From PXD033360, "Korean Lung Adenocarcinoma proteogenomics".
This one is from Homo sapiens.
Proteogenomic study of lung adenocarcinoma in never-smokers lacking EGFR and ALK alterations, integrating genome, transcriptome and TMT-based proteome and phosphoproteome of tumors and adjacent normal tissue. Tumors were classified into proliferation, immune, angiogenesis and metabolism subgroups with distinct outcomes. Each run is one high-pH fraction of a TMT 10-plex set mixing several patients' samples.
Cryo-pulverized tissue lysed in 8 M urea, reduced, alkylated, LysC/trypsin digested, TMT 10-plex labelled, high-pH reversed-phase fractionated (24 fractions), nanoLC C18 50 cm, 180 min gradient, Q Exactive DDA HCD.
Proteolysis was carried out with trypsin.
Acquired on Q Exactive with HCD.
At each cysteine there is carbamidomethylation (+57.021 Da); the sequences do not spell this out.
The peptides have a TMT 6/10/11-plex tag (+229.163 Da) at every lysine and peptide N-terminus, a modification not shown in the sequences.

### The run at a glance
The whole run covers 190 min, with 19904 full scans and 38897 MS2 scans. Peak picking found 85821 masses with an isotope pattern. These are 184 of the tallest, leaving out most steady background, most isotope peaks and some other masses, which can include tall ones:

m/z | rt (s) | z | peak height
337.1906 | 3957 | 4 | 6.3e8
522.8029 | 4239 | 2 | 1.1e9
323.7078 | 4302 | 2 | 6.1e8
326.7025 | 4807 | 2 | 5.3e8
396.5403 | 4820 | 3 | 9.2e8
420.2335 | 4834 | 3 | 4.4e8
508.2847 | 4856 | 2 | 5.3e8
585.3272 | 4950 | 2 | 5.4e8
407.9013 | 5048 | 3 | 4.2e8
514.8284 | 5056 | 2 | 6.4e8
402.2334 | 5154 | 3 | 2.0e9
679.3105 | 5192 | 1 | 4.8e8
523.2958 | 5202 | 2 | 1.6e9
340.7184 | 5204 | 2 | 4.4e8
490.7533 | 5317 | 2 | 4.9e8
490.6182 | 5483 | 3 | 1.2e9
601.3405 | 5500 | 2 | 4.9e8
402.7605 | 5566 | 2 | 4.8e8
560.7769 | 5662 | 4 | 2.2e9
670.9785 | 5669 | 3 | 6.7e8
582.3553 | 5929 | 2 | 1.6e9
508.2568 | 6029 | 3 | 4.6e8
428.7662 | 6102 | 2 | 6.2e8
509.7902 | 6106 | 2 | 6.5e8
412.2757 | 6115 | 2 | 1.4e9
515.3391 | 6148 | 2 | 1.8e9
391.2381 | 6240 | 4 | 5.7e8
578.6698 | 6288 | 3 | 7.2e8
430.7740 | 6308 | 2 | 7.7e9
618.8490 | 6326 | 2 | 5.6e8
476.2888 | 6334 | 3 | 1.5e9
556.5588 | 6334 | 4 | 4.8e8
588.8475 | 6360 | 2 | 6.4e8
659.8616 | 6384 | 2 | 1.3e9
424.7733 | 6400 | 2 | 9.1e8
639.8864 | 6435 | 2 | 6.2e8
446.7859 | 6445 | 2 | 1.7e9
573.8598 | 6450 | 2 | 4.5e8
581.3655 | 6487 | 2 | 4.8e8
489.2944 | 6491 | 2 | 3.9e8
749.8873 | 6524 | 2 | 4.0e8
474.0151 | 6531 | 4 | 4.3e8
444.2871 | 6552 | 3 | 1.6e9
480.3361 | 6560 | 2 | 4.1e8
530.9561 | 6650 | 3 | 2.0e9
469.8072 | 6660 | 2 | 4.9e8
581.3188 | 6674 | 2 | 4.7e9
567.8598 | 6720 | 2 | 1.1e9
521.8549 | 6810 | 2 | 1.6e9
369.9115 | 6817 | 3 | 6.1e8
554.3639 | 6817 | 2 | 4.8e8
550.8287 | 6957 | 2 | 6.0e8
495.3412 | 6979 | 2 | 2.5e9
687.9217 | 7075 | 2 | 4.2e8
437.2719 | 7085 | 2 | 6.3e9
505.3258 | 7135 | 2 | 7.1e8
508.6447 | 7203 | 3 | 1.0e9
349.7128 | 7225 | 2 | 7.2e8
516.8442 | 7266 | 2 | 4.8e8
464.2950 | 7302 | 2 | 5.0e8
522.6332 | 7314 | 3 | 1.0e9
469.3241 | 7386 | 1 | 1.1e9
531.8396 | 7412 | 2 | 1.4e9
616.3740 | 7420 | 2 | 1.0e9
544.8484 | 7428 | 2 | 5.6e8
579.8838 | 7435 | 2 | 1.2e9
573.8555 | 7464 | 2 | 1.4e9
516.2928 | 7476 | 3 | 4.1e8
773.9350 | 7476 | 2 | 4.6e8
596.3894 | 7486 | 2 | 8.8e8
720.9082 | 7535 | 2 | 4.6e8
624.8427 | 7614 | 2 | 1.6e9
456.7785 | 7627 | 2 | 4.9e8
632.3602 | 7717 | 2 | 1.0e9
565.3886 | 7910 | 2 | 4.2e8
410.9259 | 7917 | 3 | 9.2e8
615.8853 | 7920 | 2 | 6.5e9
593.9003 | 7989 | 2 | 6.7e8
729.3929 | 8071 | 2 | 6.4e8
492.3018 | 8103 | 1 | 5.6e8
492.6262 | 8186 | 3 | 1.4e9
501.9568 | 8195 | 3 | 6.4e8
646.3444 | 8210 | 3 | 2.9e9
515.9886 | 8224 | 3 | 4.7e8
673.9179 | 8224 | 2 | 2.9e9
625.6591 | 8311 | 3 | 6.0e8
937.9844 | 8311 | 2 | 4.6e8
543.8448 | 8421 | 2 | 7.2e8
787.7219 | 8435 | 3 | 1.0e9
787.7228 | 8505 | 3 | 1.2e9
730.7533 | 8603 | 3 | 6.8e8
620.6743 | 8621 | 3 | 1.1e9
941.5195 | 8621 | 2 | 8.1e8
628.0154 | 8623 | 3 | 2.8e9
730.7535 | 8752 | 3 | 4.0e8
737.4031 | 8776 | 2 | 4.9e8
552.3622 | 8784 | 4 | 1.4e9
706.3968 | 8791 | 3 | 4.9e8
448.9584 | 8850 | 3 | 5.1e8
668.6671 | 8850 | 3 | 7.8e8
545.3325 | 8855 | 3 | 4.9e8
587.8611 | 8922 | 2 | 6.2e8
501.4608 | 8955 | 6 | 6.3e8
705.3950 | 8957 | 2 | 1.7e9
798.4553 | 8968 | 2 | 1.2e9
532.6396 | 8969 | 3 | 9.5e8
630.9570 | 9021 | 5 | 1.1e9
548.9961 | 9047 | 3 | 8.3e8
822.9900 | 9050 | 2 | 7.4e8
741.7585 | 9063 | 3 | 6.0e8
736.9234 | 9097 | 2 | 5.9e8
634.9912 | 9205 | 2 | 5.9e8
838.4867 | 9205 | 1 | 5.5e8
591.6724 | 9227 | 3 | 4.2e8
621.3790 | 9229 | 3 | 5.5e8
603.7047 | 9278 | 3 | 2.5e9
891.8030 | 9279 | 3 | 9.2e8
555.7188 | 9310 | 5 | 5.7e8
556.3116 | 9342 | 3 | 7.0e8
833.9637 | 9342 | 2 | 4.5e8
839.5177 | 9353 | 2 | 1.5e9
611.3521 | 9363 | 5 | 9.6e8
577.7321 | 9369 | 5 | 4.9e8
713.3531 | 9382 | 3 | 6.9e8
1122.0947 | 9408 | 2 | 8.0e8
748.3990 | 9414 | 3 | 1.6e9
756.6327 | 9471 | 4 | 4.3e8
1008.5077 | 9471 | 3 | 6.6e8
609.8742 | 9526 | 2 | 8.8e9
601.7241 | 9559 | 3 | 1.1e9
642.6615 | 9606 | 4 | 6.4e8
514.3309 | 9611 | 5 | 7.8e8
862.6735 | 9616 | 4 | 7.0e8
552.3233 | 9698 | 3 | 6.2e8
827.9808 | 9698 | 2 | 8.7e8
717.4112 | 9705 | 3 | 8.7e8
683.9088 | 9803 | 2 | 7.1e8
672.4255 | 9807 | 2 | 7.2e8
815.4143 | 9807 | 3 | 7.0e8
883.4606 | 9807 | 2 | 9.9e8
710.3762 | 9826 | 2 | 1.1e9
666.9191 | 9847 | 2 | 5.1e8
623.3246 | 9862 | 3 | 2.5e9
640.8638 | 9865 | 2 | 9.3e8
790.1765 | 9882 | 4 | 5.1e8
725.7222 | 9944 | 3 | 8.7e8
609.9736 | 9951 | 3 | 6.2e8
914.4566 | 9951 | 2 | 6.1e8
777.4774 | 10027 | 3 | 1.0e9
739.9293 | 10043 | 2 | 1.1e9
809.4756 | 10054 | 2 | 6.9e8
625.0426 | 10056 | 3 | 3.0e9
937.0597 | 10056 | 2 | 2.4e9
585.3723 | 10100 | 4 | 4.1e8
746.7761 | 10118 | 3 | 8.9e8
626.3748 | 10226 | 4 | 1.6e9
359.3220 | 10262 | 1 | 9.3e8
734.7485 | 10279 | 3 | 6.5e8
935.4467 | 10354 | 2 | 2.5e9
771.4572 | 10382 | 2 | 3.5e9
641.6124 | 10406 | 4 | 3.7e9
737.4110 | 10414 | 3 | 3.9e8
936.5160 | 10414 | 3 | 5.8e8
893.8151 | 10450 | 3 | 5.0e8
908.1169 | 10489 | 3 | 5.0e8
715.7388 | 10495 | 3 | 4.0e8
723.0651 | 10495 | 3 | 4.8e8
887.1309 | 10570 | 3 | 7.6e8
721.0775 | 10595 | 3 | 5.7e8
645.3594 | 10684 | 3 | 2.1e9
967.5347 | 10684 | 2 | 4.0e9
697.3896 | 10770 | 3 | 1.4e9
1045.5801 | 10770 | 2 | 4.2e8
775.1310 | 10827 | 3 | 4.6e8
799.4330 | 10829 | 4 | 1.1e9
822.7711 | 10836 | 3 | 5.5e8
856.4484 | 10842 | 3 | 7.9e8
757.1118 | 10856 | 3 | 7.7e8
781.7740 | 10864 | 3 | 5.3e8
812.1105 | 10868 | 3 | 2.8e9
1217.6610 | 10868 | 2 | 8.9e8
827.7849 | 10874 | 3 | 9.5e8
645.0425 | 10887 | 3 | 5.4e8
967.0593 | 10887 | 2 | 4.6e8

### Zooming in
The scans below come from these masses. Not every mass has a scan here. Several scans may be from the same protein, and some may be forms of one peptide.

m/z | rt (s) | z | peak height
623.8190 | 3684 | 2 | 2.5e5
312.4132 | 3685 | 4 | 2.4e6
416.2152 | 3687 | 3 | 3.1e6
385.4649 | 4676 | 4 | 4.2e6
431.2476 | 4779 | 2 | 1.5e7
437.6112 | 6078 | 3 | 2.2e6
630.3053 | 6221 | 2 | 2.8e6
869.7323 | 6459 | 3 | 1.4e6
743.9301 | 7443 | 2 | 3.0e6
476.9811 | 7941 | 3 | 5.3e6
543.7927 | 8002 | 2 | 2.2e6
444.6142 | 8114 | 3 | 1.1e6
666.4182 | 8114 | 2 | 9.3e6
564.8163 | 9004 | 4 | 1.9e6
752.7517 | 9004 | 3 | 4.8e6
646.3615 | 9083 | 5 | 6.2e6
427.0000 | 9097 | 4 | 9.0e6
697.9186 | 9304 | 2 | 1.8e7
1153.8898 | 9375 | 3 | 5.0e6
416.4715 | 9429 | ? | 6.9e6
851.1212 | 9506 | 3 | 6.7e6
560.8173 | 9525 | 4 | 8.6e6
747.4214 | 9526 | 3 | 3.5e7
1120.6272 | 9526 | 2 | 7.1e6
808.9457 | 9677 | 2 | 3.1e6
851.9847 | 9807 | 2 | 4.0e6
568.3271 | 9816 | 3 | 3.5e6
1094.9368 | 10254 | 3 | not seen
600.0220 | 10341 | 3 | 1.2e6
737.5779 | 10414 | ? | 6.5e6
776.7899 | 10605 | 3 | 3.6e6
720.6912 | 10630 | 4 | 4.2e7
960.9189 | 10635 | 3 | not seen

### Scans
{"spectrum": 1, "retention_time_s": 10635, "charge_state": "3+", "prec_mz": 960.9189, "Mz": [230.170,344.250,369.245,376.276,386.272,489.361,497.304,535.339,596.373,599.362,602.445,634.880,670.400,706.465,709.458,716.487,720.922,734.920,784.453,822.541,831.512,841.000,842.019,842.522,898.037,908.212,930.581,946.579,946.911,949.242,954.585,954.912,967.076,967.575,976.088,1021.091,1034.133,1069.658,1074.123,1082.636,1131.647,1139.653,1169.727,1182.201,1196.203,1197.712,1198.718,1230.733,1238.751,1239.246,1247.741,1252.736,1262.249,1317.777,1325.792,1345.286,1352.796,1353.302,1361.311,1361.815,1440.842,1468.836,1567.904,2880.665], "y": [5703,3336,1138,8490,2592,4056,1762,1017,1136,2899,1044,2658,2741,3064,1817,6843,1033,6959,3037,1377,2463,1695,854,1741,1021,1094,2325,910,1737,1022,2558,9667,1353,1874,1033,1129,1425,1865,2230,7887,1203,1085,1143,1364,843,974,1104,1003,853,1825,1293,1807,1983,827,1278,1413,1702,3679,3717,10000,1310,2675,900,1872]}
Fragment matches: y1+ = 376.276, y2+ = 489.361, y3+ = 602.445, y4+ = 716.487, y5+ = 831.512, y6+ = 930.581, y10++ = 706.465, y13++ = 842.019, y17++ = 1021.091, y21++ = 1247.741, b1+ = 386.272, b9+ = 1197.712, b9++ = 599.362, b10++ = 634.880, b11++ = 670.400, b12+ = 1468.836, b12++ = 734.920, b13+ = 1567.904, b13++ = 784.453, b14++ = 841.000, b18++ = 1082.636, b19++ = 1139.653, b20++ = 1196.203, b21++ = 1252.736, y7-NH3+ = 1069.658, y14-NH3++ = 898.037, y21-H2O++ = 1238.751, b2-NH3+ = 497.304, b3-NH3+ = 596.373, b4-NH3+ = 709.458, b5-NH3+ = 822.541, b16-NH3++ = 967.076, b18-NH3++ = 1074.123, a9+ = 1169.727, a12+ = 1440.842, prec-H2O+++ = 954.585, prec-NH3+++ = 954.912, whole tag = 230.170, y13++ isotope = 842.522, b16-NH3++ isotope = 967.575, b9+ isotope = 1198.718, y21-H2O++ isotope = 1239.246
Candidates:
  RQVLLSAAEAAEVILRVDNIIK with an M+1 precursor | confident, 99%
From: T-complex protein 1 subunit beta (CCT2, P78371)

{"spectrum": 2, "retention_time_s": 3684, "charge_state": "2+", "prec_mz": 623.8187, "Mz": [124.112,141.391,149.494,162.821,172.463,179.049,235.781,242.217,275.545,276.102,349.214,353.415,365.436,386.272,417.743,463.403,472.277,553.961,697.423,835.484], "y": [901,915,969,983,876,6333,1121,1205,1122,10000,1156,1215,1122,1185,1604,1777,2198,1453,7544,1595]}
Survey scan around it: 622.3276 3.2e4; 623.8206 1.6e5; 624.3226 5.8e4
Fragment matches: y1+ = 179.049, y2+ = 276.102, b1+ = 386.272, b4+ = 697.423, b4++ = 349.214, b5++ = 417.743
Candidates:
  RVPDHHPC | confident, 98%
From: T-complex protein 1 subunit beta (CCT2, P78371)

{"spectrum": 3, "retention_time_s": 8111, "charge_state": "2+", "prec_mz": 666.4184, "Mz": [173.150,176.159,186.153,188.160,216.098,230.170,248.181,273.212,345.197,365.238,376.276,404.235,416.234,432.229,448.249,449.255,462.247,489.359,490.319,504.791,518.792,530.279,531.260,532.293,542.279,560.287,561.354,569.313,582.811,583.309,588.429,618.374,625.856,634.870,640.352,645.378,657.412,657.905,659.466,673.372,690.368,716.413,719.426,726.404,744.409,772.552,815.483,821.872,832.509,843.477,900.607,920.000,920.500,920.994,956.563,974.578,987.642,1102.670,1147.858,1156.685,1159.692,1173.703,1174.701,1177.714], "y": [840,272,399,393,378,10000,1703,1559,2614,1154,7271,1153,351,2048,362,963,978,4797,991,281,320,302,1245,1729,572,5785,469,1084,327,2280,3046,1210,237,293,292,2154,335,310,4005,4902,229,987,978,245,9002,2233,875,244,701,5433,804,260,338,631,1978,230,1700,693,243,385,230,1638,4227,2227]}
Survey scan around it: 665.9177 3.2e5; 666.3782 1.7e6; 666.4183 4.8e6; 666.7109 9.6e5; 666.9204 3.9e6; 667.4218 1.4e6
Fragment matches: y1+ = 376.276, y2+ = 489.359, y3+ = 588.429, y4+ = 659.466, y5+ = 772.552, y6+ = 900.607, y7+ = 987.642, b1+ = 345.197, b2+ = 432.229, b3+ = 560.287, b4+ = 673.372, b5+ = 744.409, b6+ = 843.477, b7+ = 956.563, b3-H2O+ = 542.279, b5-H2O+ = 726.404, a2+ = 404.235, a3+ = 532.293, a4+ = 645.378, a5+ = 716.413, a6+ = 815.483, prec-H2O++ = 657.412, prec-NH3++ = 657.905, SQ internal = 216.098, whole tag = 230.170
Candidates:
  DSQLAVLK | confident, 99%
From: Golgin subfamily A member 5 (GOLGA5, Q8TBA6)

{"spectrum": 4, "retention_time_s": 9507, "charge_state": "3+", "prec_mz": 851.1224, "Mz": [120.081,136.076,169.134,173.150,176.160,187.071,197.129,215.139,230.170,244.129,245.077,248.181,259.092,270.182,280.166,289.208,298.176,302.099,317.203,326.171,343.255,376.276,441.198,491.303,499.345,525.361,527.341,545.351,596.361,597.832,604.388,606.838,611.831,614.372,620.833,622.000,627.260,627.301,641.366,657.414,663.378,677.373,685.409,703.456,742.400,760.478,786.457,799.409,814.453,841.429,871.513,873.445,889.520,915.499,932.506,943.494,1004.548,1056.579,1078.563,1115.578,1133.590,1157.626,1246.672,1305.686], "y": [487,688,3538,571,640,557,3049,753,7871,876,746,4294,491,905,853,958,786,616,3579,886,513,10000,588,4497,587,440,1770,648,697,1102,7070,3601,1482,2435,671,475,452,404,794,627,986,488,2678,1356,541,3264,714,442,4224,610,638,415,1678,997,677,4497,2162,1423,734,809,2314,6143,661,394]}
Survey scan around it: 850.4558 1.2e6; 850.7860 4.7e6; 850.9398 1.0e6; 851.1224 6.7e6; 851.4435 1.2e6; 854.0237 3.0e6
Fragment matches: y1+ = 376.276, y2+ = 491.303, y3+ = 604.388, y4+ = 703.456, y5+ = 760.478, y6+ = 889.520, y7+ = 1004.548, y8+ = 1133.590, y9+ = 1246.672, b1+ = 317.203, b3+ = 527.341, b4+ = 614.372, b5+ = 685.409, b6+ = 814.453, b7+ = 943.494, b8+ = 1056.579, y6-H2O+ = 871.513, y8-H2O+ = 1115.578, b4-H2O+ = 596.361, a1+ = 289.208, a3+ = 499.345, a5+ = 657.414, a6+ = 786.457, a7+ = 915.499, EG internal = 187.071, TI-H2O internal = 197.129, TI internal = 215.139, ED internal = 245.077, EE internal = 259.092, GVL internal = 270.182, PLS-H2O internal = 280.166, PLS internal = 298.176, DEG internal = 302.099, PLSAEE internal = 627.301, whole tag = 230.170
Candidates:
  SPLSAEELM(+15.99)TIEDEGVLDK with an M+1 precursor | fairly confident, 90%
From: Smoothelin (SMTN, P53814)

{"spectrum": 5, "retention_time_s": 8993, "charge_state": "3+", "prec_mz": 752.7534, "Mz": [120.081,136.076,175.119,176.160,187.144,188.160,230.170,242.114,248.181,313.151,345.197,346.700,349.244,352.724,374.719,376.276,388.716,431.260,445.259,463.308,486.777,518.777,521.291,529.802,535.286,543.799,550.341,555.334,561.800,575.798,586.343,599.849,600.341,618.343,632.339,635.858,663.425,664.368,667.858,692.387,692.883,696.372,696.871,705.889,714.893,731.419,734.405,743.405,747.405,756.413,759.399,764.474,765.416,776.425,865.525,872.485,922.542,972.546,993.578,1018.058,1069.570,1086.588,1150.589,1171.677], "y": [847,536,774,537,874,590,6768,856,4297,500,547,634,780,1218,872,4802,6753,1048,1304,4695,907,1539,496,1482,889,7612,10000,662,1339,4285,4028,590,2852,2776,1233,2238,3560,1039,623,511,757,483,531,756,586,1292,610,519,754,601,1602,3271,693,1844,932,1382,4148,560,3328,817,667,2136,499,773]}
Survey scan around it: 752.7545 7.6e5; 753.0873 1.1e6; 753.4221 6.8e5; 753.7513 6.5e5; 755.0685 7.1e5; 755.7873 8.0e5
Fragment matches: y1+ = 376.276, y2+ = 463.308, y3+ = 550.341, y4+ = 663.425, y5+ = 764.474, y6+ = 865.525, y7+ = 922.542, y8+ = 993.578, b4+ = 776.425, b4++ = 388.716, b5++ = 445.259, b6++ = 518.777, b7+ = 1150.589, b7++ = 575.798, b8++ = 632.339, b9++ = 667.858, b10++ = 696.372, b4-NH3+ = 759.399, b5-NH3+ = 872.485, b6-CH4SO+ = 972.546, b7-CH4SO+ = 1086.588, a1+ = 349.244, prec-CH4SO+++ = 731.419, immonium F = 120.081, whole tag = 230.170, b10++ isotope = 696.871
Candidates:
  FRQDLM(+15.99)NIAGTTLSSK | confident, 99%
From: T-complex protein 1 subunit beta (CCT2, P78371)

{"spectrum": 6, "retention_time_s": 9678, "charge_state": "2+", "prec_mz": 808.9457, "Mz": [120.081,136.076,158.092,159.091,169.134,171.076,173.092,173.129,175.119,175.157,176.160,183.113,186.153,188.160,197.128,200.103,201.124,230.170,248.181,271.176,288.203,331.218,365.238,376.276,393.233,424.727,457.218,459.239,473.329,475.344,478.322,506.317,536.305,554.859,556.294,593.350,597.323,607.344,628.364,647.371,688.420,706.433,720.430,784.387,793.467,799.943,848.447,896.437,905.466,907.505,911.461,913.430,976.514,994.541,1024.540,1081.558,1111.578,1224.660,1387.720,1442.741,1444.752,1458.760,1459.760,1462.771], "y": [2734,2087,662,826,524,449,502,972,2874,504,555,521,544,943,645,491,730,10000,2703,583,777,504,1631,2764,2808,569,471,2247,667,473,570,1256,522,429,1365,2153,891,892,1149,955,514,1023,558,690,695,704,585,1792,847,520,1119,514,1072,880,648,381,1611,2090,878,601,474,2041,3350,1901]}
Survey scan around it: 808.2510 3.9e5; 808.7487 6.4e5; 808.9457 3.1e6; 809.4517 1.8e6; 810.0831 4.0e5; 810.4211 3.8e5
Fragment matches: y1+ = 175.119, y2+ = 288.203, y8+ = 911.461, y9+ = 1024.540, y10+ = 1111.578, y10++ = 556.294, y11+ = 1224.660, b1+ = 393.233, b2+ = 506.317, b3+ = 593.350, b4+ = 706.433, b5+ = 793.467, b6+ = 907.505, b7+ = 994.541, y1-NH3+ = 158.092, y2-NH3+ = 271.176, b4-H2O+ = 688.420, a1+ = 365.238, a2+ = 478.322, prec-H2O++ = 799.943, immonium F = 120.081, immonium Y = 136.076, whole tag = 230.170
Candidates:
  YLSLSNSFTSLR | confident, 99%
From: Toll-like receptor 3 (TLR3, O15455)

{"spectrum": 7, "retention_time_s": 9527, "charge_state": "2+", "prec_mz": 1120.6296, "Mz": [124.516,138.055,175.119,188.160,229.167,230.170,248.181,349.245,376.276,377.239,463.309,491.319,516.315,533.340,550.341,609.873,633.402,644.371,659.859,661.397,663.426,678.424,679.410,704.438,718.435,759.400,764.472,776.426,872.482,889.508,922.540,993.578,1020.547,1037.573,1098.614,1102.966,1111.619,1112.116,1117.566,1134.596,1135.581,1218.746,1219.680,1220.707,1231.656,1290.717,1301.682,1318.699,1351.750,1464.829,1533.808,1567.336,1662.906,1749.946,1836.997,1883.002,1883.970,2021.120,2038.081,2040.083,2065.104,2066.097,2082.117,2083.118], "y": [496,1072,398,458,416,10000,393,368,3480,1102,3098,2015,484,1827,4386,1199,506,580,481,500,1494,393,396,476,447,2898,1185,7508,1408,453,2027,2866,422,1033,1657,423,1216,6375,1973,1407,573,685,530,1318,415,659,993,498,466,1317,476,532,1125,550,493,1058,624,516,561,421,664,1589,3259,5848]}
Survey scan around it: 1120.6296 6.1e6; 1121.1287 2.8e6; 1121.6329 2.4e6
Relative to scan 5, this peptide measures about 15.99 Da lighter. Shared peaks include that scan's b4+, y1+, y2+, y3+, y4+, y5+, y7+ and y8+. Moved by the same mass, divided by the ion's charge: that scan's b7+ to 1134.596, b9++ to 659.859.
Fragment matches: y1+ = 376.276, y2+ = 463.309, y3+ = 550.341, y4+ = 663.426, y5+ = 764.472, y7+ = 922.540, y8+ = 993.578, y10+ = 1220.707, y11+ = 1351.750, y12+ = 1464.829, b1+ = 377.239, b2+ = 533.340, b3+ = 661.397, b4+ = 776.426, b5+ = 889.508, b6+ = 1020.547, b7+ = 1134.596, b9++ = 659.859, b2-NH3+ = 516.315, b3-NH3+ = 644.371, b4-NH3+ = 759.400, b5-NH3+ = 872.482, b7-NH3+ = 1117.566, b9-NH3+ = 1301.682, a1+ = 349.245, a3+ = 633.402, prec-H2O++ = 1111.619, prec-NH3++ = 1112.116, whole tag = 230.170
Candidates:
  FRQDLMNIAGTTLSSK | confident, 99%
From: T-complex protein 1 subunit beta (CCT2, P78371)

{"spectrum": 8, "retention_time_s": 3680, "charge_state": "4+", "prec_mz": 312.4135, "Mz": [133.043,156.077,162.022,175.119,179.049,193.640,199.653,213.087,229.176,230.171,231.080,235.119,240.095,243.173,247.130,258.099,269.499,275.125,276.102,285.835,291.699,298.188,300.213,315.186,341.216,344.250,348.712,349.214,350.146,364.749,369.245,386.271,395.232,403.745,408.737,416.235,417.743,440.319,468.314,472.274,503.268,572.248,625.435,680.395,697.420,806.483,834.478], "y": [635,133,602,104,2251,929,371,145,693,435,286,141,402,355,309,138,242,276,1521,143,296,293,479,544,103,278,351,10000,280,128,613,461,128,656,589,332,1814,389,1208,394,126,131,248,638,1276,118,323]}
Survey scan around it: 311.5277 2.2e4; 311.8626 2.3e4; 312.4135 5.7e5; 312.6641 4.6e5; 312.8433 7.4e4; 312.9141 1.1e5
Same neutral mass as scan 2, in a different charge state and at about the same time. The peaks in common include that scan's b1+, b4+, b4++, b5++, y1+ and y2+.
Fragment matches: y1+ = 179.049, y2+ = 276.102, b1+ = 386.271, b1++ = 193.640, b2++ = 243.173, b3++ = 291.699, b4+ = 697.420, b4++ = 349.214, b5+ = 834.478, b5++ = 417.743, b2-NH3+ = 468.314, b4-NH3+ = 680.395, b5-H2O++ = 408.737, a5+ = 806.483, PD internal = 213.087, HP internal = 235.119, HH-CO internal = 247.130, HH internal = 275.125, PDH internal = 350.146, immonium C(cam) = 133.043, whole tag = 230.171
Candidates:
  RVPDHHPC | confident, 99%
From: T-complex protein 1 subunit beta (CCT2, P78371)

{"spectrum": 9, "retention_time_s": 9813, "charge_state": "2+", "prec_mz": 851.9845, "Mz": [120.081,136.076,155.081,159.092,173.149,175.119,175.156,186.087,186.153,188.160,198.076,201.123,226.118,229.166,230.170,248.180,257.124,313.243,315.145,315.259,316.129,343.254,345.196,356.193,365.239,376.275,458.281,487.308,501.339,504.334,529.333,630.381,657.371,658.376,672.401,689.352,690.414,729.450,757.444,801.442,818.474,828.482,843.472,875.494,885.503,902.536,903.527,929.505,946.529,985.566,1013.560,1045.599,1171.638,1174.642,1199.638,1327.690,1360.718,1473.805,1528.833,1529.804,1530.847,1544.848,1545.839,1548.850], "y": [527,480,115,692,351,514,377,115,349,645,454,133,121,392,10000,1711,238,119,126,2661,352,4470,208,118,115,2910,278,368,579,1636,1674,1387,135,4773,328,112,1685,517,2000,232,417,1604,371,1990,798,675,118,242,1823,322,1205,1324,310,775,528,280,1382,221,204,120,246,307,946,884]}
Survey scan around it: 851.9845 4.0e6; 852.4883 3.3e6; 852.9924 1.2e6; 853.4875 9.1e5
Fragment matches: y1+ = 376.275, y2+ = 504.334, y3+ = 690.414, y4+ = 818.474, y5+ = 875.494, y6+ = 946.529, y7+ = 1045.599, y8+ = 1174.642, y9+ = 1360.718, b1+ = 343.254, b2+ = 529.333, b3+ = 658.376, b4+ = 757.444, b5+ = 828.482, b6+ = 885.503, b7+ = 1013.560, b8+ = 1199.638, b9+ = 1327.690, y2-NH3+ = 487.308, y3-H2O+ = 672.401, y4-NH3+ = 801.442, y6-NH3+ = 929.505, a1+ = 315.259, a2+ = 501.339, a3+ = 630.381, a4+ = 729.450, a7+ = 985.566, a8+ = 1171.638, prec-NH3++ = 843.472, GQ internal = 186.087, AGQ internal = 257.124, QW internal = 315.145, WE internal = 316.129, VAGQ internal = 356.193, immonium W = 159.092, whole tag = 230.170
Candidates:
  LWEVAGQWQK | confident, 99%
From: Protein phosphatase 1F (PPM1F, P49593)

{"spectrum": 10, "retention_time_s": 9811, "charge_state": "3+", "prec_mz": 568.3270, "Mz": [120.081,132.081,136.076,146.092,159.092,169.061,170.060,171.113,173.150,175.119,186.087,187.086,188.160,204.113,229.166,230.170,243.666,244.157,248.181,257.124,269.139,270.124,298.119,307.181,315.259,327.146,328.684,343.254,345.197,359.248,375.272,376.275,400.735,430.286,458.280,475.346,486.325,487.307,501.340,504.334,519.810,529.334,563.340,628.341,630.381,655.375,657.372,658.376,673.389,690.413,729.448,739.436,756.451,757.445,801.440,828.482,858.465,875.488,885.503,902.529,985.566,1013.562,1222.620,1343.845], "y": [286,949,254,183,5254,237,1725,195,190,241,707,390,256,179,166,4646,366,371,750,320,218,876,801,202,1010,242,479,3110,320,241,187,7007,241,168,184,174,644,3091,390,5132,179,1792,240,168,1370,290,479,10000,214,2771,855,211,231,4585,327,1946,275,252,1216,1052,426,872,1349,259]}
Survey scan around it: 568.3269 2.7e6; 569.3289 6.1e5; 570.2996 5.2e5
The same neutral mass as scan 9, at another charge and at about the same time. The peaks in common include that scan's b4+, b5+, b6+, b7+, y1+, y2+, y3+ and y5+.
Fragment matches: y1+ = 376.275, y2+ = 504.334, y3+ = 690.413, y5+ = 875.488, b1+ = 343.254, b2+ = 529.334, b3+ = 658.376, b4+ = 757.445, b5+ = 828.482, b6+ = 885.503, b7+ = 1013.562, y1-NH3+ = 359.248, y2-H2O+ = 486.325, y2-NH3+ = 487.307, y2-NH3++ = 244.157, y3-NH3+ = 673.389, y4-NH3+ = 801.440, y5-NH3+ = 858.465, b4-H2O+ = 739.436, a1+ = 315.259, a2+ = 501.340, a3+ = 630.381, a4+ = 729.448, a7+ = 985.566, VA internal = 171.113, GQ internal = 186.087, AGQ internal = 257.124, immonium W = 159.092, whole tag = 230.170
Candidates:
  LWEVAGQWQK | confident, 99%
From: Protein phosphatase 1F (PPM1F, P49593)

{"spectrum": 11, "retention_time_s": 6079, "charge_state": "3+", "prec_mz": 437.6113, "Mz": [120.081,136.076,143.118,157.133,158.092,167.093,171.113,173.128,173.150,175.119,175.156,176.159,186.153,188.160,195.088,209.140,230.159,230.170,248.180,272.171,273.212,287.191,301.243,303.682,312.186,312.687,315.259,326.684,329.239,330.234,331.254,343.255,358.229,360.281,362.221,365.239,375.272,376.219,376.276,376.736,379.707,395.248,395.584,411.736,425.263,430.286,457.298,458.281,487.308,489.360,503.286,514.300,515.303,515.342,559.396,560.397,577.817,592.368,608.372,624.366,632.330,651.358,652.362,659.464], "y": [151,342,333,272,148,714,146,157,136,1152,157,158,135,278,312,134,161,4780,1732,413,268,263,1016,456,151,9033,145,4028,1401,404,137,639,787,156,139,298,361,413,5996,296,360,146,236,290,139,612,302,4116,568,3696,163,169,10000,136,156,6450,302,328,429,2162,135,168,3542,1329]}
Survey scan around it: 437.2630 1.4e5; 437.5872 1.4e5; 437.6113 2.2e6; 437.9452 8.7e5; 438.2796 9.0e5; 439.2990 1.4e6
Fragment matches: y1+ = 376.276, y2+ = 489.360, y3+ = 560.397, y4+ = 659.464, y4++ = 330.234, b1+ = 329.239, b2+ = 458.281, b3+ = 515.303, b4+ = 652.362, b4++ = 326.684, b5++ = 376.219, b6++ = 411.736, a1+ = 301.243, a2+ = 430.286, a3+ = 487.308, a4+ = 624.366, VA-CO internal = 143.118, GH-CO internal = 167.093, VA internal = 171.113, GH internal = 195.088, whole tag = 230.170
Candidates:
  VEGHVAIK | confident, 99%
From: Multidrug resistance-associated protein 1 (ABCC1, P33527)

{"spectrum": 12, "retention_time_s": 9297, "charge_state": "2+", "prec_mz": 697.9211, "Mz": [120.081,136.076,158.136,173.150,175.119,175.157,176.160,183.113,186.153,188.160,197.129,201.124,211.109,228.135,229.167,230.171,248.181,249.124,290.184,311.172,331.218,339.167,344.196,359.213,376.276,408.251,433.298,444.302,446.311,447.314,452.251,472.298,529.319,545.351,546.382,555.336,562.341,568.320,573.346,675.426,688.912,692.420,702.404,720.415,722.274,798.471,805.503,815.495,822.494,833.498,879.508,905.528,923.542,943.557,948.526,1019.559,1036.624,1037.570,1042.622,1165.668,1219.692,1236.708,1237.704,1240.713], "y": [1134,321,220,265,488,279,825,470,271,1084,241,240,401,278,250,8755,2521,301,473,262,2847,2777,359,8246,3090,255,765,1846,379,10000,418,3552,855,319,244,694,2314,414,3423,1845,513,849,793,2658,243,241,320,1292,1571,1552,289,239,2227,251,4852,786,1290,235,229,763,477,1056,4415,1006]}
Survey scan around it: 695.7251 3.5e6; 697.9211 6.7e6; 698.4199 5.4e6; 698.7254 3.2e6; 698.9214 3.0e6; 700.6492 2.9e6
Fragment matches: y1+ = 376.276, y2+ = 447.314, y3+ = 562.341, y4+ = 675.426, y5+ = 822.494, y6+ = 923.542, y7+ = 1036.624, b1+ = 359.213, b2+ = 472.298, b3+ = 573.346, b4+ = 720.415, b5+ = 833.498, b6+ = 948.526, b7+ = 1019.559, y6-H2O+ = 905.528, b3-H2O+ = 555.336, b4-H2O+ = 702.404, b5-H2O+ = 815.495, a1+ = 331.218, a2+ = 444.302, a3+ = 545.351, a4+ = 692.420, a5+ = 805.503, prec-H2O++ = 688.912, TF internal = 249.124, immonium F = 120.081, whole tag = 230.171
Candidates:
  EITFLDAK | confident, 99%
From: Inverted formin-2 (INF2, Q27J81)

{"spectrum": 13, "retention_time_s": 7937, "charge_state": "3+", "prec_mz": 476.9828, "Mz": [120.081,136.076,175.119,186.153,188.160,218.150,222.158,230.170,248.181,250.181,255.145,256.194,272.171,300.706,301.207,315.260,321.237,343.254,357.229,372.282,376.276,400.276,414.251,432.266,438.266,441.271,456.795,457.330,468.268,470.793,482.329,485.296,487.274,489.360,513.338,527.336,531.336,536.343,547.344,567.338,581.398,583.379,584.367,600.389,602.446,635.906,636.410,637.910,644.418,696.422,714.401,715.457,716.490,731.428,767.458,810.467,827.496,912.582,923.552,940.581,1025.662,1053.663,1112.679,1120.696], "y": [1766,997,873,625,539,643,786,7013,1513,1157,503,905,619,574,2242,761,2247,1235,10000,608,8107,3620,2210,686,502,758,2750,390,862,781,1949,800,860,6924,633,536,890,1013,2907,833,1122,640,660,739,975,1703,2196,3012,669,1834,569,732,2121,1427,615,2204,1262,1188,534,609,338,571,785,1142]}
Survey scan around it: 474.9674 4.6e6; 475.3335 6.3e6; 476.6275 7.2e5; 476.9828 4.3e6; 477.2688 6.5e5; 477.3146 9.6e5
Fragment matches: y1+ = 376.276, y2+ = 489.360, y3+ = 602.446, y4+ = 716.490, b1+ = 343.254, b2++ = 250.181, b4++ = 357.229, b5+ = 827.496, b5++ = 414.251, b6+ = 940.581, b6++ = 470.793, b7+ = 1053.663, b7++ = 527.336, y6-H2O+ = 912.582, y6-H2O++ = 456.795, b2-NH3+ = 482.329, b3-NH3+ = 581.398, b4-NH3+ = 696.422, b5-NH3+ = 810.467, b6-NH3+ = 923.552, a1+ = 315.260, a7+ = 1025.662, whole tag = 230.170
Candidates:
  LRVDNIIK | confident, 99%
From: T-complex protein 1 subunit beta (CCT2, P78371)

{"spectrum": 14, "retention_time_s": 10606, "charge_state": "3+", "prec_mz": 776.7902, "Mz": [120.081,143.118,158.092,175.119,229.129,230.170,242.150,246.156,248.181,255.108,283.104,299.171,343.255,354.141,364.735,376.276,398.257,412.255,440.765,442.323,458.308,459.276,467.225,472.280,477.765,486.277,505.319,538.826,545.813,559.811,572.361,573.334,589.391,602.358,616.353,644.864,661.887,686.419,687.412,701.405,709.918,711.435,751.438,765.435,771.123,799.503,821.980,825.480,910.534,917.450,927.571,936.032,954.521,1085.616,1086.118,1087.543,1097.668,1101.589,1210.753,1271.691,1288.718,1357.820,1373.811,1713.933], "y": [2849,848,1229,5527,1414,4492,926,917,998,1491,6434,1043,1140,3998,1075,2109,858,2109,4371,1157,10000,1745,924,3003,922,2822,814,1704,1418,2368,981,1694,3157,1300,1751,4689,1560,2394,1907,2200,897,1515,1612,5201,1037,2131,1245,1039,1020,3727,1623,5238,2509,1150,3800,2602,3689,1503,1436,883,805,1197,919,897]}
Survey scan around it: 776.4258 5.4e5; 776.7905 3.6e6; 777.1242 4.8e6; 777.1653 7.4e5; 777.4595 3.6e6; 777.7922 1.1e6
Fragment matches: y1+ = 175.119, y2+ = 246.156, y4+ = 458.308, y5+ = 573.334, y6+ = 686.419, y7+ = 799.503, y10+ = 1097.668, y11+ = 1210.753, y12+ = 1357.820, b2+ = 459.276, b3+ = 572.361, b4++ = 364.735, b6++ = 486.277, b7++ = 559.811, b8++ = 616.353, b9+ = 1288.718, b9++ = 644.864, b10++ = 701.405, b11++ = 765.435, b12++ = 821.980, b14++ = 936.032, y1-NH3+ = 158.092, y2-NH3+ = 229.129, y8-NH3+ = 910.534, b4-NH3+ = 711.435, b5-NH3+ = 825.480, b6-NH3+ = 954.521, b6-NH3++ = 477.765, b7-NH3+ = 1101.589, b9-NH3+ = 1271.691, prec-NH3+++ = 771.123, QL internal = 242.150, GLQ internal = 299.171, IGLQ internal = 412.255, immonium F = 120.081, whole tag = 230.170
Candidates:
  TQLRNEFIGLQLLDVLAR | confident, 99%
From: Inverted formin-2 (INF2, Q27J81)

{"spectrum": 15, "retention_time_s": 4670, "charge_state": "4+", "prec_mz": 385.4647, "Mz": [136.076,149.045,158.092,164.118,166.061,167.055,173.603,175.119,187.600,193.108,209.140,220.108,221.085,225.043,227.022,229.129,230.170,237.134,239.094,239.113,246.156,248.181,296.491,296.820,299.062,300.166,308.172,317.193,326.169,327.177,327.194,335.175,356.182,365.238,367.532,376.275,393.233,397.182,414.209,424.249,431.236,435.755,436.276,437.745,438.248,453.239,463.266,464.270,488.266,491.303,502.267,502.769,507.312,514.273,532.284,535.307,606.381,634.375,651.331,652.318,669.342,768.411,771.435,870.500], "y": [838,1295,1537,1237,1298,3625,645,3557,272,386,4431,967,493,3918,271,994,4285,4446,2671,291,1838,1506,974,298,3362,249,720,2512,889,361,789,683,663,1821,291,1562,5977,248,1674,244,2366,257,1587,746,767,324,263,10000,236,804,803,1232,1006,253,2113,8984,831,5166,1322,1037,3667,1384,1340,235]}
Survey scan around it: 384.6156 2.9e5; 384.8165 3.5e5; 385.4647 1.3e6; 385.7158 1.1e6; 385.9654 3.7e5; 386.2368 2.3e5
Fragment matches: y1+ = 175.119, y2+ = 246.156, y3+ = 317.193, y4+ = 431.236, y5+ = 532.284, y6+ = 669.342, y6++ = 335.175, y7+ = 768.411, y8++ = 453.239, y9++ = 502.769, b1+ = 393.233, b2+ = 464.270, b3+ = 535.307, b4+ = 634.375, b5+ = 771.435, b6+ = 870.500, b6++ = 435.755, y1-NH3+ = 158.092, y2-NH3+ = 229.129, y3-NH3+ = 300.166, y4-NH3+ = 414.209, y5-H2O+ = 514.273, y6-H2O+ = 651.331, y6-NH3+ = 652.318, y6-H2O++ = 326.169, a1+ = 365.238, a2+ = 436.276, a3+ = 507.312, a4+ = 606.381, VH-CO internal = 209.140, VH internal = 237.134, HT internal = 239.113, AVH internal = 308.172, immonium Y = 136.076, whole tag = 230.170
Candidates:
  YAAVHVHTNAAR | confident, 99%
From: Protein phosphatase 1F (PPM1F, P49593)

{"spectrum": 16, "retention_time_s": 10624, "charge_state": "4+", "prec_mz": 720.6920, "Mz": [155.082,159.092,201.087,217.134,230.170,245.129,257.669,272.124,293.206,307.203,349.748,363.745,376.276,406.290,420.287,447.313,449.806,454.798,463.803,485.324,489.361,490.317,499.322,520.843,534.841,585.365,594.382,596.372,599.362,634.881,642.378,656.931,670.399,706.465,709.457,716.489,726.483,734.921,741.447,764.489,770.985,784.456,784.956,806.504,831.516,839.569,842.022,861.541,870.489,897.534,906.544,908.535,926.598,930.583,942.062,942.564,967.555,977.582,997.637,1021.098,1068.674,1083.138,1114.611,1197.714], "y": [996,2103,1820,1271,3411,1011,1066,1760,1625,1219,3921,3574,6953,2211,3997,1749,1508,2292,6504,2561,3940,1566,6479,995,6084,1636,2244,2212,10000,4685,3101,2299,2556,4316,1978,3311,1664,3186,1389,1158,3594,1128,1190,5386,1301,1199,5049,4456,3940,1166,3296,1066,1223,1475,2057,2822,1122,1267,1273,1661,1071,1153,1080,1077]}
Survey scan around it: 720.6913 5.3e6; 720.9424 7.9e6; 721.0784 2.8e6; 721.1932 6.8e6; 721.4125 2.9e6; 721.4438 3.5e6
Compared with scan 13, this peptide measures about 1450.81 Da heavier. The peaks in common include that scan's y1+, y2+ and y4+.
Fragment matches: y1+ = 376.276, y2+ = 489.361, y4+ = 716.489, y5+ = 831.516, y6+ = 930.583, y9++ = 656.931, y10++ = 706.465, y11++ = 770.985, y12++ = 806.504, y13++ = 842.022, y14++ = 906.544, y15++ = 942.062, y16++ = 977.582, y17++ = 1021.098, b2++ = 257.669, b3++ = 307.203, b4+ = 726.483, b4++ = 363.745, b5+ = 839.569, b5++ = 420.287, b6+ = 926.598, b6++ = 463.803, b7+ = 997.637, b7++ = 499.322, b8+ = 1068.674, b8++ = 534.841, b9+ = 1197.714, b9++ = 599.362, b10++ = 634.881, b11++ = 670.399, b12++ = 734.921, b13++ = 784.456, b15++ = 897.534, b3-NH3+ = 596.372, b4-NH3+ = 709.457, b6-H2O++ = 454.798, b7-H2O++ = 490.317, AE internal = 201.087, AAE internal = 272.124, whole tag = 230.170, b13++ isotope = 784.956, y15++ isotope = 942.564
Candidates:
  RQVLLSAAEAAEVILRVDNIIK | confident, 99%
From: T-complex protein 1 subunit beta (CCT2, P78371)
Probably mixed in: AAGVNVEPFWPGLFAK (3+), giving y2+ = 447.313, y3+ = 594.382, b5+ = 642.378, b6+ = 741.447, y5+ = 764.489, y6+ = 861.541, b7+ = 870.489, b9+ = 1114.611

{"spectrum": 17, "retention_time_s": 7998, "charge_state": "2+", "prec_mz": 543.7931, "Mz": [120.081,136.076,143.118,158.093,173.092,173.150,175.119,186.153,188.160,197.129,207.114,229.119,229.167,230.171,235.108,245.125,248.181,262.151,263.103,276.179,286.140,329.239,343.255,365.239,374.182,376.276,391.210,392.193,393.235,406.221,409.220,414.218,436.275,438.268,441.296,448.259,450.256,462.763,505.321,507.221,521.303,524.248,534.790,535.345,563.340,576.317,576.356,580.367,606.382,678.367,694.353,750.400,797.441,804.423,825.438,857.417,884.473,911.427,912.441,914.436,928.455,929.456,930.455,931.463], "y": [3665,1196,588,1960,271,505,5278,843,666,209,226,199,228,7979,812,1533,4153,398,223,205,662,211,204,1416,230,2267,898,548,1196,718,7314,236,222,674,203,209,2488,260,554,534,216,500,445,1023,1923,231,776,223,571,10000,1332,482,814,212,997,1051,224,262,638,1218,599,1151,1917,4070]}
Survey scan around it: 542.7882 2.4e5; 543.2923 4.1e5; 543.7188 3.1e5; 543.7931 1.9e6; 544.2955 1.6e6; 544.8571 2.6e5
Fragment matches: y1+ = 175.119, y2+ = 262.151, y3+ = 409.220, y4+ = 524.248, y6+ = 694.353, b1+ = 393.235, b2+ = 450.256, b3+ = 563.340, b4+ = 678.367, b5+ = 825.438, y1-NH3+ = 158.093, y2-NH3+ = 245.125, y3-H2O+ = 391.210, y3-NH3+ = 392.193, y4-NH3+ = 507.221, a1+ = 365.239, a3+ = 535.345, a5+ = 797.441, prec-H2O++ = 534.790, FS-CO internal = 207.114, ID internal = 229.119, FS internal = 235.108, DF internal = 263.103, GID internal = 286.140, immonium F = 120.081, immonium Y = 136.076, whole tag = 230.171
Candidates:
  YGIDFSR | confident, 99%
From: Protein Wnt-7b (WNT7B, P56706)

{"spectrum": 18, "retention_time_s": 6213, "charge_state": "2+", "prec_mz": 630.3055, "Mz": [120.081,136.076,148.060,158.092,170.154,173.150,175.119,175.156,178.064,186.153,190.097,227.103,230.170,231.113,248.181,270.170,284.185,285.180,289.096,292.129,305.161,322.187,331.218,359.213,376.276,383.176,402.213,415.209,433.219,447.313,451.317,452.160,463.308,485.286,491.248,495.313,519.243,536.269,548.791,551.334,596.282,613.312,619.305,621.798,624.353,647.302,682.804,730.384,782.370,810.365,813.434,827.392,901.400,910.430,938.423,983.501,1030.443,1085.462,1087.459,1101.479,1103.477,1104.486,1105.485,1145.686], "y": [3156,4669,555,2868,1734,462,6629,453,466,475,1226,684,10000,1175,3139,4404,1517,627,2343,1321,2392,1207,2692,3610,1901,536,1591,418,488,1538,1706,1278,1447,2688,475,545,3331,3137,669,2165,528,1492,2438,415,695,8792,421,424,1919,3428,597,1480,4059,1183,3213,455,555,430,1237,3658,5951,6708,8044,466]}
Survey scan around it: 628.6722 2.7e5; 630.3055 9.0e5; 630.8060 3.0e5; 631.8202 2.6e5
Fragment matches: y1+ = 175.119, y2+ = 322.187, y4+ = 613.312, y6+ = 901.400, b1+ = 359.213, b2+ = 519.243, b3+ = 647.302, b4+ = 810.365, b5+ = 938.423, y1-NH3+ = 158.092, y2-NH3+ = 305.161, y3-NH3+ = 433.219, y4-NH3+ = 596.282, a1+ = 331.218, a2+ = 491.248, a3+ = 619.305, a4+ = 782.370, a5+ = 910.430, prec-NH3++ = 621.798, CQY internal = 452.160, immonium F = 120.081, immonium Y = 136.076, whole tag = 230.170
Candidates:
  ECQYQFR | confident, 99%
From: Protein Wnt-7b (WNT7B, P56706) (or a close relative)

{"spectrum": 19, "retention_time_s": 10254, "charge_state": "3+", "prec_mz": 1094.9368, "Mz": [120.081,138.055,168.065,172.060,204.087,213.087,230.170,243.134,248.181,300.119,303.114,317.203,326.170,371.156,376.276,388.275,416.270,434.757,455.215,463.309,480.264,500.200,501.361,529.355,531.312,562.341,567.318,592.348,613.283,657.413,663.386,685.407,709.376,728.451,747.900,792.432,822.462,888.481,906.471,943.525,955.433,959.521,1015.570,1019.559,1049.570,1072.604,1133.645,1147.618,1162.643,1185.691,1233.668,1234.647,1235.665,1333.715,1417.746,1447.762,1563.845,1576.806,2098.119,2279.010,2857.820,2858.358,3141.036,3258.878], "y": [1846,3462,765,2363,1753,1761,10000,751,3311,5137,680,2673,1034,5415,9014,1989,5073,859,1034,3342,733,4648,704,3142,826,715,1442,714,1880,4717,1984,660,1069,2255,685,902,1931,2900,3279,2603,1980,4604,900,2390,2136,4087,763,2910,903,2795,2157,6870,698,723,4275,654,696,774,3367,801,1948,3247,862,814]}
Fragment matches: y1+ = 376.276, y3+ = 562.341, y7++ = 531.312, y9+ = 1233.668, y11+ = 1417.746, y11++ = 709.376, y13++ = 822.462, y15++ = 943.525, y17+ = 2098.119, y17++ = 1049.570, y19++ = 1162.643, b1+ = 317.203, b2+ = 416.270, b3+ = 529.355, b4+ = 657.413, b5+ = 728.451, b6+ = 888.481, b7+ = 959.521, b8+ = 1072.604, b9+ = 1185.691, a2+ = 388.275, a3+ = 501.361, PD internal = 213.087, LE internal = 243.134, ACA internal = 303.114, LPD internal = 326.170, PDLE internal = 455.215, whole tag = 230.170
Candidates:
  SVIQACALLPDLEILPSGDRTEIGEK | confident, 99%
From: Multidrug resistance-associated protein 1 (ABCC1, P33527)

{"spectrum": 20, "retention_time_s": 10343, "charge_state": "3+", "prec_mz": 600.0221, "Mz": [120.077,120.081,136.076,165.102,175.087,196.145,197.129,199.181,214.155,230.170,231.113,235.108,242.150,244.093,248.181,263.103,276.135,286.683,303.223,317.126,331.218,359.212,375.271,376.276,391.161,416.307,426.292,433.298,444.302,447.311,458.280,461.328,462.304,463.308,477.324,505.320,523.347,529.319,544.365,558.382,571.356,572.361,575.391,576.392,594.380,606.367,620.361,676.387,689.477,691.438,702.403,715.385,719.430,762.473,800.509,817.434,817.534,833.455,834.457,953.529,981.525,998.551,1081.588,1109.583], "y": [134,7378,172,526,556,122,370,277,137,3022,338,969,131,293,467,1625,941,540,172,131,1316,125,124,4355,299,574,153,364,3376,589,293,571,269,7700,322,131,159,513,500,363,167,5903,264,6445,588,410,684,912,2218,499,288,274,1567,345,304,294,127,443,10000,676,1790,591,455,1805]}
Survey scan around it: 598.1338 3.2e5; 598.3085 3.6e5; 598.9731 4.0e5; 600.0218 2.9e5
Fragment matches: y1+ = 376.276, y2+ = 463.308, y3+ = 576.392, y4+ = 689.477, y5+ = 817.534, b1+ = 331.218, b2+ = 444.302, b3+ = 572.361, b4+ = 719.430, b5+ = 834.457, b6+ = 981.525, b7+ = 1109.583, y3-H2O+ = 558.382, y5-NH3+ = 800.509, b2-H2O+ = 426.292, b4-NH3+ = 702.403, b5-NH3+ = 817.434, a1+ = 303.223, a2+ = 416.307, a3+ = 544.365, a4+ = 691.438, a6+ = 953.529, a7+ = 1081.588, IQ-CO internal = 214.155, FD-CO internal = 235.108, IQ internal = 242.150, FD internal = 263.103, QF internal = 276.135, QFD internal = 391.161, immonium F = 120.081, whole tag = 230.170
Candidates:
  TIQFDFQILSK | confident, 99%
From: Integrin alpha-5 (ITGA5, P08648)

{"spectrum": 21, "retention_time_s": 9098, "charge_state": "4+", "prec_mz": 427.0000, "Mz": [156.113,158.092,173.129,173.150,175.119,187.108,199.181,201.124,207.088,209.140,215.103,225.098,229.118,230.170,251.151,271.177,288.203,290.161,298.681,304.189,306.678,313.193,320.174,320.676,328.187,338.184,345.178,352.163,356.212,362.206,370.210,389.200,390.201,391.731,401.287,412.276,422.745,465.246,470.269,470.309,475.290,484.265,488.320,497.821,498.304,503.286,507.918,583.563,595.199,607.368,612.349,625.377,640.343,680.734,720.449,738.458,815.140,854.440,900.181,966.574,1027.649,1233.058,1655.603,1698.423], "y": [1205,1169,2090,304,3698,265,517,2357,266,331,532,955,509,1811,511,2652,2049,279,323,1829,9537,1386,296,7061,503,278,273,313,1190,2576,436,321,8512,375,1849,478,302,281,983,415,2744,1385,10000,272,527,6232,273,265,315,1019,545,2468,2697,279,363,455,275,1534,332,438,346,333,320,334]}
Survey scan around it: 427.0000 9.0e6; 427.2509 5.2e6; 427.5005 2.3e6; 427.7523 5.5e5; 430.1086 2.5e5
Fragment matches: y1+ = 175.119, y2+ = 288.203, y3+ = 401.287, y4+ = 488.320, y5+ = 625.377, y5++ = 313.193, y6+ = 738.458, y8+ = 966.574, b1+ = 390.201, b2+ = 503.286, b3+ = 640.343, b3++ = 320.676, b4++ = 370.210, b5+ = 854.440, b6++ = 484.265, y1-NH3+ = 158.092, y2-NH3+ = 271.177, y4-H2O+ = 470.309, y5-H2O+ = 607.368, y5-H2O++ = 304.189, y6-H2O+ = 720.449, a1+ = 362.206, a2+ = 475.290, a3+ = 612.349, prec-NH3++++ = 422.745, SI-CO internal = 173.129, VD-CO internal = 187.108, SI internal = 201.124, HS-H2O internal = 207.088, VD internal = 215.103, HS internal = 225.098, DL internal = 229.118, LH internal = 251.151, LHS-H2O internal = 320.174, VDL internal = 328.187, LHS internal = 338.184, HVD internal = 352.163, LHVD internal = 465.246, whole tag = 230.170
Candidates:
  CLHVDLLHSILR | confident, 99%
From: Multidrug resistance-associated protein 1 (ABCC1, P33527)

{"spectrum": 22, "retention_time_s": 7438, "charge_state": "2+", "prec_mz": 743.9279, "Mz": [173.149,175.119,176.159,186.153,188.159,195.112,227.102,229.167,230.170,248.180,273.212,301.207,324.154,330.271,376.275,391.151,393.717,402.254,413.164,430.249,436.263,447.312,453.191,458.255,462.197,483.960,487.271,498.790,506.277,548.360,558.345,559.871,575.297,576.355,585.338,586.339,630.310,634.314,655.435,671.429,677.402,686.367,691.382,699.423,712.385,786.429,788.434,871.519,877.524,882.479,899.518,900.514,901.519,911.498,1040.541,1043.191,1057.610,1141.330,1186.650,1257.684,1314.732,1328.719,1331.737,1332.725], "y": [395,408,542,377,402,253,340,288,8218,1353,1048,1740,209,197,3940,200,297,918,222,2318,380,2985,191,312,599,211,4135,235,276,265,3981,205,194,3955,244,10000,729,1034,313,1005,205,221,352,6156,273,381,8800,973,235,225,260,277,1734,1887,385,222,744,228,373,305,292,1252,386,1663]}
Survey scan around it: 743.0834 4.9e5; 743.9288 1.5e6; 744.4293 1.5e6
Fragment matches: y1+ = 376.275, y2+ = 447.312, y3+ = 576.355, y4+ = 691.382, y5+ = 788.434, y6+ = 901.519, y8+ = 1057.610, y9+ = 1186.650, b1+ = 301.207, b2+ = 430.249, b3+ = 487.271, b4+ = 586.339, b5+ = 699.423, b7+ = 911.498, b8+ = 1040.541, y3-H2O+ = 558.345, a1+ = 273.212, a2+ = 402.254, a5+ = 671.429, PDEA internal = 413.164, whole tag = 230.170
Candidates:
  AEGVIPDEAK | confident, 99%
From: Serine/arginine-rich splicing factor 11 (SRSF11, Q05519)

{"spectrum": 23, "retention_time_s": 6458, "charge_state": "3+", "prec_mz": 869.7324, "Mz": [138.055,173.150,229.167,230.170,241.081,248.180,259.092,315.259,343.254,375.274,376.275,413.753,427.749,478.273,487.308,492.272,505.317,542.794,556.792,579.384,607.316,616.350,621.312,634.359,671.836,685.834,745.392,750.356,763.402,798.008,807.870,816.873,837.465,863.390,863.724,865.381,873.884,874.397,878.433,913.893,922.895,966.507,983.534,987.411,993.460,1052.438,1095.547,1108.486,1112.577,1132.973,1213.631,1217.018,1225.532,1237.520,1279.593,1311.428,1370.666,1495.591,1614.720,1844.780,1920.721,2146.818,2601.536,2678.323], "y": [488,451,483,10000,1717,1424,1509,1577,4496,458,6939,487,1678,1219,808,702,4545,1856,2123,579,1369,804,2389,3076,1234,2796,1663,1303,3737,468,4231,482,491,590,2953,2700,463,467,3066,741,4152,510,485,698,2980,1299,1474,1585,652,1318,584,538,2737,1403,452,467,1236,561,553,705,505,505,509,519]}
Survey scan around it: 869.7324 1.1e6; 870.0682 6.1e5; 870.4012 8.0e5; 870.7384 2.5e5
Fragment matches: y1+ = 376.275, y2+ = 505.317, y3+ = 634.359, y4+ = 763.402, y5+ = 878.433, y6+ = 993.460, y7+ = 1108.486, y8+ = 1237.520, y16++ = 1132.973, b1+ = 343.254, b5++ = 427.749, b6+ = 983.534, b6++ = 492.272, b7+ = 1112.577, b7++ = 556.792, b8++ = 621.312, b9+ = 1370.666, b9++ = 685.834, b10++ = 750.356, b11+ = 1614.720, b11++ = 807.870, b12++ = 865.381, b13+ = 1844.780, b13++ = 922.895, b14++ = 987.411, y2-H2O+ = 487.308, y3-H2O+ = 616.350, y4-H2O+ = 745.392, b3-NH3+ = 579.384, b5-NH3+ = 837.465, b6-NH3+ = 966.507, b7-NH3+ = 1095.547, b13-H2O++ = 913.893, a1+ = 315.259, prec-H2O+++ = 863.724, EE-H2O internal = 241.081, EE internal = 259.092, whole tag = 230.170
Candidates:
  LPREEEEEEEDDDEEEK | confident, 99%
From: Protein phosphatase 1F (PPM1F, P49593)

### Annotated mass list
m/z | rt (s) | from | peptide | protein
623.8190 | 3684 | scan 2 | RVPDHHPC | CCT2
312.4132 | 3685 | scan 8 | RVPDHHPC | CCT2
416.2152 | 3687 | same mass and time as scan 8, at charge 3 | RVPDHHPC | CCT2
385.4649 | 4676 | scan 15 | YAAVHVHTNAAR | PPM1F
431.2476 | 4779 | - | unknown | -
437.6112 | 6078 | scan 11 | VEGHVAIK | ABCC1
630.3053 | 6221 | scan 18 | ECQYQFR | WNT7B (or a close relative)
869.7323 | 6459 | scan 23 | LPREEEEEEEDDDEEEK | PPM1F
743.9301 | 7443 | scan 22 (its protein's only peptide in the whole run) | AEGVIPDEAK | SRSF11 (rests on one peptide)
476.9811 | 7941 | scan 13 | LRVDNIIK | CCT2
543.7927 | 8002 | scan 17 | YGIDFSR | WNT7B
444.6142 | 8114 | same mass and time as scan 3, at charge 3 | DSQLAVLK | GOLGA5
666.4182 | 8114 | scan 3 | DSQLAVLK | GOLGA5
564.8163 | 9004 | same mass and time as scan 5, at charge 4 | FRQDLM(+15.99)NIAGTTLSSK | CCT2
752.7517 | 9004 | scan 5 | FRQDLM(+15.99)NIAGTTLSSK | CCT2
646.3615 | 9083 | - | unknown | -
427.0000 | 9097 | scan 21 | CLHVDLLHSILR | ABCC1
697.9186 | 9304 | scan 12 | EITFLDAK | INF2
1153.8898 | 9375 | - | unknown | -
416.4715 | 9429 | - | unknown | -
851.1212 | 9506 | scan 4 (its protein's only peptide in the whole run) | SPLSAEELM(+15.99)TIEDEGVLDK with an M+1 precursor | SMTN (rests on one peptide)
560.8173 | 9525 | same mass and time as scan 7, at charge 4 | FRQDLMNIAGTTLSSK | CCT2
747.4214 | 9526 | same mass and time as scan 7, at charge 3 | FRQDLMNIAGTTLSSK | CCT2
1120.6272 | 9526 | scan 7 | FRQDLMNIAGTTLSSK | CCT2
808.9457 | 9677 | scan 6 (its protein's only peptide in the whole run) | YLSLSNSFTSLR | TLR3 (rests on one peptide)
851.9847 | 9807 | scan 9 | LWEVAGQWQK | PPM1F
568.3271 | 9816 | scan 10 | LWEVAGQWQK | PPM1F
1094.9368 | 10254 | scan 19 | SVIQACALLPDLEILPSGDRTEIGEK | ABCC1
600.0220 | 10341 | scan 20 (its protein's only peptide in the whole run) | TIQFDFQILSK | ITGA5 (rests on one peptide)
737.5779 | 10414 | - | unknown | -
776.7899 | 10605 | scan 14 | TQLRNEFIGLQLLDVLAR | INF2
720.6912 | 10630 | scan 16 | RQVLLSAAEAAEVILRVDNIIK | CCT2
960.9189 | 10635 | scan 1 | RQVLLSAAEAAEVILRVDNIIK with an M+1 precursor | CCT2

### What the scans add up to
- Scans 1, 2, 5, 7, 8, 13 and 16: 4 peptides of T-complex protein 1 subunit beta (CCT2, P78371). These scans cover residues 155-170, 501-522 and 528-535 of its 535 residues.
- Scans 9, 10, 15 and 23: 3 peptides of Protein phosphatase 1F (PPM1F, P49593). These scans cover residues 98-114, 133-142 and 208-219 of its 454 residues.
- Scans 11, 19 and 21: 3 peptides of Multidrug resistance-associated protein 1 (ABCC1, P33527). These scans cover residues 698-705, 739-764 and 1047-1058 of its 1531 residues.
- Scans 12 and 14: 2 peptides of Inverted formin-2 (INF2, Q27J81). These scans cover residues 215-232 and 629-636 of its 1249 residues.
- Scans 17 and 18: 2 peptides of Protein Wnt-7b (WNT7B, P56706). These scans cover residues 72-78 and 158-164 of its 349 residues. 1 of the peptides could also come from a close relative.